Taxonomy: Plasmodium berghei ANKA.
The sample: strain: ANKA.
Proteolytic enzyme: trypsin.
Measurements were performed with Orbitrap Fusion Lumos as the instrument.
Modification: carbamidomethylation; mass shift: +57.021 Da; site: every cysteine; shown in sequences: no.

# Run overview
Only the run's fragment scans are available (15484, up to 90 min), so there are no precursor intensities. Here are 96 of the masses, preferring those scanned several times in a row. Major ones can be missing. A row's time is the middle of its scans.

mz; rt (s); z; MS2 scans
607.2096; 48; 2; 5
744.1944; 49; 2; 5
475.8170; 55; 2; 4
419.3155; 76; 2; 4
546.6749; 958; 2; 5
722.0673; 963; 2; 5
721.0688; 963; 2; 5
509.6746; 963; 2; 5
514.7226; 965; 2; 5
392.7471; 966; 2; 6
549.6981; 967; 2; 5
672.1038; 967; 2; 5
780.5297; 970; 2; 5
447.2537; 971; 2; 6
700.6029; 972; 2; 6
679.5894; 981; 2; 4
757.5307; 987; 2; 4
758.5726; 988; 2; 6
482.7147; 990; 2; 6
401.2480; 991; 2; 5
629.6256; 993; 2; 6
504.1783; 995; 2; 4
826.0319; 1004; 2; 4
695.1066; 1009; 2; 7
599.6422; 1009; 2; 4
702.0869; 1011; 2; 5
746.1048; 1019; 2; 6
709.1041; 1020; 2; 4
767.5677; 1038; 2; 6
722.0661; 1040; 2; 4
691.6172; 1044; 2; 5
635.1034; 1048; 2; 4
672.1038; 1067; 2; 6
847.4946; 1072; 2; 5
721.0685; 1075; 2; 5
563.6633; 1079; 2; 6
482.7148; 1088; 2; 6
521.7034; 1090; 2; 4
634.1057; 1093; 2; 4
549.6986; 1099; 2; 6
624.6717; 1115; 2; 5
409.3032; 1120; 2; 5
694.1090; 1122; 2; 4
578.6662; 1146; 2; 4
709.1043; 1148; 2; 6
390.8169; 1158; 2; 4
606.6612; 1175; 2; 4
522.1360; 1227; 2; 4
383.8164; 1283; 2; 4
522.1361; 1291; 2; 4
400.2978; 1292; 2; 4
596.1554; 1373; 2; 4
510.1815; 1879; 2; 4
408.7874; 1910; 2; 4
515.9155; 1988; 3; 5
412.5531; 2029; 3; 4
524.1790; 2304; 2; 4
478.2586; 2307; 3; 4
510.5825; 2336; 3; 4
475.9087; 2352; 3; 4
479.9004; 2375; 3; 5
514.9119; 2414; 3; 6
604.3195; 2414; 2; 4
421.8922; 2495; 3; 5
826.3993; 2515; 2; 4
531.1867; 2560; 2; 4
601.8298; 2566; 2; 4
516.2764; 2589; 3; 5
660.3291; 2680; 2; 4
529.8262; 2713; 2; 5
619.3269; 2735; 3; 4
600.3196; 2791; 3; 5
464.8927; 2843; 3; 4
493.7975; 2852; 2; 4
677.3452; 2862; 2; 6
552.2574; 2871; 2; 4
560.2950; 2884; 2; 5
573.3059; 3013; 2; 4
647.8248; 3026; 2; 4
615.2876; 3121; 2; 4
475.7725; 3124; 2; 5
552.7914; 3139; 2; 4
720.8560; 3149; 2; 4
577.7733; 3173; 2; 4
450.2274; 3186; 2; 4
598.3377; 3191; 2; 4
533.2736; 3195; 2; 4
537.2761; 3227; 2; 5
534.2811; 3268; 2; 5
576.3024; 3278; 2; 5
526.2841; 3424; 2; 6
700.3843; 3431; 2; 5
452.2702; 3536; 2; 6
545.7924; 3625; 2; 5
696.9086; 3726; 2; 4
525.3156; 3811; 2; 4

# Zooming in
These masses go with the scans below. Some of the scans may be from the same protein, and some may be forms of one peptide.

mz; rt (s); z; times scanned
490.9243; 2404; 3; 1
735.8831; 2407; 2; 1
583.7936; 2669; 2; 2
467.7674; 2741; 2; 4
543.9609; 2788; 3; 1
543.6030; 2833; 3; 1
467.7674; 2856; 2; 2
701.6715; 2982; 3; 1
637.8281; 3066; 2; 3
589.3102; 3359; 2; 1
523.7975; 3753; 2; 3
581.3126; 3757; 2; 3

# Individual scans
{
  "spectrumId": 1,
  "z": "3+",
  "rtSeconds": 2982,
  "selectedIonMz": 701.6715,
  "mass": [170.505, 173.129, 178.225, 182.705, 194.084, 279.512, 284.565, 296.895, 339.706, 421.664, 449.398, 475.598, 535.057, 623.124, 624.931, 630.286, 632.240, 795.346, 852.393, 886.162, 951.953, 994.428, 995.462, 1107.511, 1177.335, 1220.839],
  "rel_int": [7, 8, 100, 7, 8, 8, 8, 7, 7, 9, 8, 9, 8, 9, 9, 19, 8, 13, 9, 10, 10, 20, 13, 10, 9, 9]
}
Best match: ISSLISEEHLSNYPDQDR - very likely, 90%
Protein: Glideosome-associated connector (PBANKA_1137800, A0A509APX7)
Annotation: 173.129 = a2 | 630.286 = y5 | 795.346 = y13(2+) | 951.953 = y16(2+) | 994.428 = y8 | 995.462 = y17(2+) | 1107.511 = y9

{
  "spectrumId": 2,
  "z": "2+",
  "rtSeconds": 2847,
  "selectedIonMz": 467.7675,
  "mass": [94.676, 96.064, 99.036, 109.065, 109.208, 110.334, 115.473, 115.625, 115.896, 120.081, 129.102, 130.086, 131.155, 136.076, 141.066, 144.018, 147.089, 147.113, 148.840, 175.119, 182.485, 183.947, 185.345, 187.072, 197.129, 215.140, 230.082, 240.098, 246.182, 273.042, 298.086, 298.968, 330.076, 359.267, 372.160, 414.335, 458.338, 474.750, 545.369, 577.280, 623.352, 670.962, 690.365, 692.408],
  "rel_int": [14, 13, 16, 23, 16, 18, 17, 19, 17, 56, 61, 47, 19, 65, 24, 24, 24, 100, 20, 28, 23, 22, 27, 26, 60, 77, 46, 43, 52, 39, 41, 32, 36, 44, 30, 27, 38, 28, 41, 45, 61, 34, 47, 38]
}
Best match: EIM(+15.99)SVLVK - near certain, 99%
Protein: Glideosome-associated connector (PBANKA_1137800, A0A509APX7)
Annotation: 129.102 = y1-H2O | 130.086 = y1-NH3 | 147.113 = y1 | 215.140 = a2 | 246.182 = y2 | 359.267 = y3 | 372.160 = b3-H2O | 458.338 = y4 | 545.369 = y5 | 692.408 = y6

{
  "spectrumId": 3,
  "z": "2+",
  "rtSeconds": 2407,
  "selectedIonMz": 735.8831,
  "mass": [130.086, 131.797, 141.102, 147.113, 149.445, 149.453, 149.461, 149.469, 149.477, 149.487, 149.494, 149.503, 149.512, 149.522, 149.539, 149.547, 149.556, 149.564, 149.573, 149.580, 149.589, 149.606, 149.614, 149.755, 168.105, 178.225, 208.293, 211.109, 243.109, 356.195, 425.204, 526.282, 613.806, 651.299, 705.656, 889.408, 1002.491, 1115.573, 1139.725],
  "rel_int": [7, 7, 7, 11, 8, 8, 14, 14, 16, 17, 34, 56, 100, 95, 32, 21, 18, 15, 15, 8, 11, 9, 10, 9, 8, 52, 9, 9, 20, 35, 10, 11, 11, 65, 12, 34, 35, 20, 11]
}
Best match: INQLITHPEYDK - near certain, 99%
Protein: Glideosome-associated connector (PBANKA_1137800, A0A509APX7)
Annotation: 130.086 = y1-NH3 | 147.113 = y1 | 211.109 = b2-NH3 | 356.195 = b3 | 425.204 = y3 | 613.806 = y10-NH3(2+) | 651.299 = y5 | 889.408 = y7 | 1002.491 = y8 | 1115.573 = y9

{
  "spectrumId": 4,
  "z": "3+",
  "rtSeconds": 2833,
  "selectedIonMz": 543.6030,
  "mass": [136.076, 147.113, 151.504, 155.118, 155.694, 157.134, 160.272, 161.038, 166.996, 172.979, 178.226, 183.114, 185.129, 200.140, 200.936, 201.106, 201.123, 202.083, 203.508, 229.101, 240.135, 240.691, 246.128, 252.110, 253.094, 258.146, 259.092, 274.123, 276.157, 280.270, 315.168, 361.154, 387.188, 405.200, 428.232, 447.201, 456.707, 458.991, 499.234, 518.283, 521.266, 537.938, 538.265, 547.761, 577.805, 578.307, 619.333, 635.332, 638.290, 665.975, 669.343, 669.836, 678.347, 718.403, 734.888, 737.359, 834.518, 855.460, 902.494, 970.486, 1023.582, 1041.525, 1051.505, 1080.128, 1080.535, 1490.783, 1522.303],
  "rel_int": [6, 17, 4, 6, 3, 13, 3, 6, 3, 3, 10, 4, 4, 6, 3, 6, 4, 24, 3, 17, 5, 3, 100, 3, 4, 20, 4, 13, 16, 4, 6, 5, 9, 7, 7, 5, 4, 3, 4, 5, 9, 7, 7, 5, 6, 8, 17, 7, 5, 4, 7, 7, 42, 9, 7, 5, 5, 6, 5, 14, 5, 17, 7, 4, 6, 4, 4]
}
Best match: CLSNIADHVTIEEK - near certain, 99%
Protein: Glideosome-associated connector (PBANKA_1137800, A0A509APX7)
Annotation: 147.113 = y1 | 157.134 = IA-CO internal | 183.114 = LS-H2O internal | 185.129 = IA internal | 201.123 = LS internal | 202.083 = SN internal | 246.128 = a2 | 253.094 = DH internal | 258.146 = y2-H2O | 259.092 = EE internal | 274.123 = b2 | 276.157 = y2 | 315.168 = LSN internal | 361.154 = b3 | 387.188 = y3-H2O | 405.200 = y3 | 428.232 = y7(2+) | 447.201 = b8-H2O(2+) | 518.283 = y4 | 521.266 = y9(2+) | 577.805 = y10(2+) | 578.307 = y10(2+) iso1 | 619.333 = y5 | 669.343 = y12-H2O(2+) | 669.836 = y12-NH3(2+) | 678.347 = y12(2+) | 718.403 = y6 | 734.888 = y13(2+) | 855.460 = y7 | 970.486 = y8 | 1041.525 = y9

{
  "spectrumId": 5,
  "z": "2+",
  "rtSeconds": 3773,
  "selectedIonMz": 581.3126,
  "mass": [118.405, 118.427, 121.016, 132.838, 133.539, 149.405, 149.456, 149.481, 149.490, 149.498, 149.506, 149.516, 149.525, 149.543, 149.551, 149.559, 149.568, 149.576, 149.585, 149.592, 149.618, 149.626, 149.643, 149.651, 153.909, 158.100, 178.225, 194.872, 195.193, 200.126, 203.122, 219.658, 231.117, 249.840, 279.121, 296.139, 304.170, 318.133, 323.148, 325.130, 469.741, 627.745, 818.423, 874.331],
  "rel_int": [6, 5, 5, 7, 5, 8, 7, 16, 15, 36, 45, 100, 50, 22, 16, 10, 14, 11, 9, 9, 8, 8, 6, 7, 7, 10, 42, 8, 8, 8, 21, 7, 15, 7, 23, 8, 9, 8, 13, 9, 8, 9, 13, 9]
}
Best match: MVLSNLLDEK - toss-up, 60%
Protein: Glideosome-associated connector (PBANKA_1137800, A0A509APX7), if the peptide is right
Annotation: 203.122 = a2 | 231.117 = b2 | 818.423 = y7

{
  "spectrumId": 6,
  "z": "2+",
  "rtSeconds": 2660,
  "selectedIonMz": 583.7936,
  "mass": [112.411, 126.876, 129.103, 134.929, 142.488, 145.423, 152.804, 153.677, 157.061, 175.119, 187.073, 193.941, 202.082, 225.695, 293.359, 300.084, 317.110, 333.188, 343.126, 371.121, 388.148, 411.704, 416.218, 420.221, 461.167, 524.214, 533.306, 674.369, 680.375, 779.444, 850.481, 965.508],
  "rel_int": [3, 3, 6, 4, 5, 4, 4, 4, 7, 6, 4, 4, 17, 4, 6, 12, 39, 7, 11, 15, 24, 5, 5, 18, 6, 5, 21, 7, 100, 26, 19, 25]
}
Best match: SNDAVFISGTR - near certain, 99%
Protein: Glideosome-associated connector (PBANKA_1137800, A0A509APX7)
Annotation: 175.119 = y1 | 187.073 = DA internal | 202.082 = b2 | 300.084 = b3-NH3 | 317.110 = b3 | 333.188 = y3 | 371.121 = b4-NH3 | 388.148 = b4 | 420.221 = y4 | 533.306 = y5 | 680.375 = y6 | 779.444 = y7 | 850.481 = y8 | 965.508 = y9

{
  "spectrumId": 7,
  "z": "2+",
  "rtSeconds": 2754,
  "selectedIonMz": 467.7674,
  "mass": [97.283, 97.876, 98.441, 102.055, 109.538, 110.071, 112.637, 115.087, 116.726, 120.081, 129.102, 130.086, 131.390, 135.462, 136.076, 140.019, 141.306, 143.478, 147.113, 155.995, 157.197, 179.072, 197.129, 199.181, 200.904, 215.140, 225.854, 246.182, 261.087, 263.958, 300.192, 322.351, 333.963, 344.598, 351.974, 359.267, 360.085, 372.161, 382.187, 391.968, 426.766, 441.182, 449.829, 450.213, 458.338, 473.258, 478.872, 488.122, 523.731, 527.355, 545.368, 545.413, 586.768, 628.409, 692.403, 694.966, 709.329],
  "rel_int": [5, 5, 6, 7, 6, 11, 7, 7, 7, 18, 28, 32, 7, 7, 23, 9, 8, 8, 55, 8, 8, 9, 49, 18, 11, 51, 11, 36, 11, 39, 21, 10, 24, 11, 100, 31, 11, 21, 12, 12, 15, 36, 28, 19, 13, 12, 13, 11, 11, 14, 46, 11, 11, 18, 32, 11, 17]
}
Same precursor as scan 2, but 2 min earlier. Shared peaks include that scan's y1, y2, y3, y4, y5 and y6.
Best match: EIM(+15.99)SVLVK - near certain, 99%
Protein: Glideosome-associated connector (PBANKA_1137800, A0A509APX7)
Annotation: 102.055 = a1 | 129.102 = y1-H2O | 130.086 = y1-NH3 | 147.113 = y1 | 215.140 = a2 | 246.182 = y2 | 300.192 = SVL internal | 359.267 = y3 | 372.161 = b3-H2O | 458.338 = y4 | 527.355 = y5-H2O | 545.368 = y5 | 628.409 = y6-CH4SO | 692.403 = y6

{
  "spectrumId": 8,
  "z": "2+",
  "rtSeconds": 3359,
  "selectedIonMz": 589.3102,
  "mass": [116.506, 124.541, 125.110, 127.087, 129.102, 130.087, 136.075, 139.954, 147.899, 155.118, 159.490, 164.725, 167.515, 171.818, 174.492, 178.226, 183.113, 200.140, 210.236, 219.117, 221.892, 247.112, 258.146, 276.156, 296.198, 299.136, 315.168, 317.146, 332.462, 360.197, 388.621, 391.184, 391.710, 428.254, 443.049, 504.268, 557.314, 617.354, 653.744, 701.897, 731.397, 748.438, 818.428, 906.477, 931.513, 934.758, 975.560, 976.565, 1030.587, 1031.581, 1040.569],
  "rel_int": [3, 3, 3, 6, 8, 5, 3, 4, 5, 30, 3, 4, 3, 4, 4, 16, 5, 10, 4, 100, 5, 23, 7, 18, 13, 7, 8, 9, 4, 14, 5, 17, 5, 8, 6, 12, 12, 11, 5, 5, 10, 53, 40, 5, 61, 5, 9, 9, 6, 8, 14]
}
Best match: M(+15.99)VLSNLLDEK - near certain, 99%
Protein: Glideosome-associated connector (PBANKA_1137800, A0A509APX7)
Annotation: 129.102 = y1-H2O | 130.087 = y1-NH3 | 183.113 = b2-CH4SO | 219.117 = a2 | 247.112 = b2 | 258.146 = y2-H2O | 276.156 = y2 | 296.198 = b3-CH4SO | 315.168 = LSN internal | 360.197 = b3 | 391.184 = y3 | 428.254 = LSNL internal | 504.268 = y4 | 557.314 = precursor-CH4SO(2+) | 617.354 = y5 | 731.397 = y6 | 818.428 = y7 | 931.513 = y8 | 1030.587 = y9

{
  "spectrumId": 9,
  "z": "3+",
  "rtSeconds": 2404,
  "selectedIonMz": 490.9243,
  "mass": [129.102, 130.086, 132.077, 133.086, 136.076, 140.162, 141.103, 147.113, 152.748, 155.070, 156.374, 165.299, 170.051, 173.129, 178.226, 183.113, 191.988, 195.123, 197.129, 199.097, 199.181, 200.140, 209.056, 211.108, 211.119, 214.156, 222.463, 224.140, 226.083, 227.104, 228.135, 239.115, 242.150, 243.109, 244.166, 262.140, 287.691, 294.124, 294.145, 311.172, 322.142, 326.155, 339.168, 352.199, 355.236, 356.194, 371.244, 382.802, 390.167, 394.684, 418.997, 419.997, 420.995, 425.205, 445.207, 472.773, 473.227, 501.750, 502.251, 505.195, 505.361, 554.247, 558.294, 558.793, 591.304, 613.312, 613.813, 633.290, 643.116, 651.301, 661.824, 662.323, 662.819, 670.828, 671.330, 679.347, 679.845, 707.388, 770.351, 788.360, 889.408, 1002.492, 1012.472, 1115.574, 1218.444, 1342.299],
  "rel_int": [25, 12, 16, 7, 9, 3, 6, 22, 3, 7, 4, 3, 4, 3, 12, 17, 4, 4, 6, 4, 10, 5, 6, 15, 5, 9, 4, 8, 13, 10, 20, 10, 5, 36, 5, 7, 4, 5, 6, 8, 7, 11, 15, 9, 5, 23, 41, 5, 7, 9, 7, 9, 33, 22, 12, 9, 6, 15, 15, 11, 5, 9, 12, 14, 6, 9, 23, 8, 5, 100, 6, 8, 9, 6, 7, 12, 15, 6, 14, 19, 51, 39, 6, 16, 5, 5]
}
Same neutral mass as scan 3, in a different charge state and at about the same time. The peaks in common include scan 3's b3, y1, y3, y5, y7, y8 and y9.
Best match: INQLITHPEYDK - near certain, 99%
Protein: Glideosome-associated connector (PBANKA_1137800, A0A509APX7)
Annotation: 129.102 = y1-H2O | 130.086 = y1-NH3 | 136.076 = imm Y | 147.113 = y1 | 200.140 = a2 | 211.108 = b2-NH3 | 211.119 = TH-CO internal | 214.156 = QL-CO internal | 227.104 = PE internal | 228.135 = b2 | 239.115 = TH internal | 242.150 = QL internal | 243.109 = NQ internal | 262.140 = y2 | 326.155 = y5(2+) | 339.168 = b3-NH3 | 352.199 = ITH internal | 355.236 = QLI internal | 356.194 = b3 | 390.167 = PEY internal | 394.684 = y6(2+) | 425.205 = y3 | 445.207 = y7(2+) | 501.750 = y8(2+) | 502.251 = y8(2+) iso1 | 505.195 = PEYD internal | 554.247 = y4 | 558.294 = y9(2+) | 558.793 = y9(2+) iso1 | 613.312 = y10-H2O(2+) | 613.813 = y10-NH3(2+) | 633.290 = y5-H2O | 651.301 = y5 | 670.828 = y11-NH3(2+) | 671.330 = y11-NH3(2+) iso1 | 679.347 = y11(2+) | 679.845 = y11(2+) iso1 | 770.351 = y6-H2O | 788.360 = y6 | 889.408 = y7 | 1002.492 = y8 | 1115.574 = y9

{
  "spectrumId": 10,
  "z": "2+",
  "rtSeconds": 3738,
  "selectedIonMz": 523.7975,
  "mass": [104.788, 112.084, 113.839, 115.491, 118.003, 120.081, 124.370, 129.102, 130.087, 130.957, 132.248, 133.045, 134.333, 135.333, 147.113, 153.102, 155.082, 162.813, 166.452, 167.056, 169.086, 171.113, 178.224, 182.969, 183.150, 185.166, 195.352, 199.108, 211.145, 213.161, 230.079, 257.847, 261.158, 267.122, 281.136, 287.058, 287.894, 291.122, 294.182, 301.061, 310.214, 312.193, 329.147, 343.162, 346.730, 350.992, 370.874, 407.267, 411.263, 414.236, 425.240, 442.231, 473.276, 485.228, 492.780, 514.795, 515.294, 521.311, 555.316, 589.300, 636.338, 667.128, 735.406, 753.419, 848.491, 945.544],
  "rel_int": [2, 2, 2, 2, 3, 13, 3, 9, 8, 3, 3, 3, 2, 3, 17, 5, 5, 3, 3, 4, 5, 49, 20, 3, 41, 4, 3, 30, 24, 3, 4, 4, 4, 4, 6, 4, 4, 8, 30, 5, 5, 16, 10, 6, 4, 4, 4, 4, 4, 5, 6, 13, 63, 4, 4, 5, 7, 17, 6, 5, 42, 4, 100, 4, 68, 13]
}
Best match: TPIVDNLFK - near certain, 99%
Protein: Glideosome-associated connector (PBANKA_1137800, A0A509APX7)
Annotation: 120.081 = imm F | 129.102 = y1-H2O | 130.087 = y1-NH3 | 147.113 = y1 | 171.113 = a2 | 183.150 = PI-CO internal | 185.166 = IV-CO internal | 199.108 = b2 | 211.145 = PI internal | 213.161 = IV internal | 230.079 = DN internal | 261.158 = y4(2+) | 294.182 = y2 | 310.214 = PIV internal | 312.193 = b3 | 329.147 = VDN internal | 343.162 = DNL internal | 407.267 = y3 | 411.263 = b4 | 425.240 = PIVD internal | 442.231 = IVDN internal | 473.276 = y8(2+) | 514.795 = precursor-H2O(2+) | 521.311 = y4 | 636.338 = y5 | 735.406 = y6 | 753.419 = b7 | 848.491 = y7 | 945.544 = y8

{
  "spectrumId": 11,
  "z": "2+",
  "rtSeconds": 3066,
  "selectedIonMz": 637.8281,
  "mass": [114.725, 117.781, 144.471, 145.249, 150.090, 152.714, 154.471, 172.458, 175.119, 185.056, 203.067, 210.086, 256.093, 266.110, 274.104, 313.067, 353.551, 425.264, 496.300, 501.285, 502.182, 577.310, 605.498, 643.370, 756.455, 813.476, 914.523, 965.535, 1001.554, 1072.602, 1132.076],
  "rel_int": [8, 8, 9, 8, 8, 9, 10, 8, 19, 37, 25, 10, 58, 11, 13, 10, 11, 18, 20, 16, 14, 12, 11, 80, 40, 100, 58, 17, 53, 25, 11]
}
Best match: DSASTGLFAHIR - near certain, 99%
Protein: Glideosome-associated connector (PBANKA_1137800, A0A509APX7)
Annotation: 175.119 = y1 | 185.056 = b2-H2O | 203.067 = b2 | 256.093 = b3-H2O | 274.104 = b3 | 425.264 = y3 | 496.300 = y4 | 501.285 = y9(2+) | 643.370 = y5 | 756.455 = y6 | 813.476 = y7 | 914.523 = y8 | 1001.554 = y9 | 1072.602 = y10

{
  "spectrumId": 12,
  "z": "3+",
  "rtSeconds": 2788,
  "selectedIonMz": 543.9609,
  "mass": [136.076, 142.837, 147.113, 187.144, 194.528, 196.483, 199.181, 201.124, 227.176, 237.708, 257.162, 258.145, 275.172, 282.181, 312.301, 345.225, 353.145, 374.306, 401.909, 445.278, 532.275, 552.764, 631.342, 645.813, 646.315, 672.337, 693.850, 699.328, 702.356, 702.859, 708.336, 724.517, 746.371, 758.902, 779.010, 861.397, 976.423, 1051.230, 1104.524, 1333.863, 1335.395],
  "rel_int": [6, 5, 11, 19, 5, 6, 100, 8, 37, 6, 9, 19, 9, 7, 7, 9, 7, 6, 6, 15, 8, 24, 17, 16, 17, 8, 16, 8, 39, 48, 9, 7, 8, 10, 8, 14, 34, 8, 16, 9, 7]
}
Best match: LILSVKDN(+0.98)DADAVQK - near certain, 99%
Protein: Glideosome-associated connector (PBANKA_1137800, A0A509APX7)
Annotation: 147.113 = y1 | 199.181 = a2 | 201.124 = LS internal | 227.176 = b2 | 257.162 = y2-H2O | 258.145 = y2-NH3 | 275.172 = y2 | 445.278 = y4 | 552.764 = y10(2+) | 631.342 = y6 | 645.813 = y12(2+) | 646.315 = y12(2+) iso1 | 702.356 = y13(2+) | 702.859 = y13(2+) iso1 | 746.371 = y7 | 758.902 = y14(2+) | 861.397 = y8 | 976.423 = y9 | 1104.524 = y10

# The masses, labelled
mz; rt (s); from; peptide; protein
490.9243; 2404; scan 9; INQLITHPEYDK; Glideosome-associated connector (A0A509APX7)
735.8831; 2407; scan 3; INQLITHPEYDK; Glideosome-associated connector (A0A509APX7)
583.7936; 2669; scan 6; SNDAVFISGTR; Glideosome-associated connector (A0A509APX7)
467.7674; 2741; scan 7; EIM(+15.99)SVLVK; Glideosome-associated connector (A0A509APX7)
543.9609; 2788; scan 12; LILSVKDN(+0.98)DADAVQK; Glideosome-associated connector (A0A509APX7)
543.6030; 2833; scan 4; CLSNIADHVTIEEK; Glideosome-associated connector (A0A509APX7)
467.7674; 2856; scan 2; EIM(+15.99)SVLVK; Glideosome-associated connector (A0A509APX7)
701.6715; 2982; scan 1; ISSLISEEHLSNYPDQDR; Glideosome-associated connector (A0A509APX7)
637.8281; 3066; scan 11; DSASTGLFAHIR; Glideosome-associated connector (A0A509APX7)
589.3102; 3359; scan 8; M(+15.99)VLSNLLDEK; Glideosome-associated connector (A0A509APX7)
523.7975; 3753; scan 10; TPIVDNLFK; Glideosome-associated connector (A0A509APX7)
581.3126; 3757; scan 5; MVLSNLLDEK (uncertain); Glideosome-associated connector (A0A509APX7), if the peptide is right

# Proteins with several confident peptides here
- Scans 1, 2, 3, 4, 6, 7, 8, 9, 10, 11 and 12: 9 peptides of Glideosome-associated connector (PBANKA_1137800, A0A509APX7). These scans cover residues 1028-1039, 1084-1092, 1110-1123, 1151-1158, 1213-1227, 1415-1425, 1475-1484, 1493-1510 and 1523-1534 of its 2605 residues. Scan 5 may belong here too.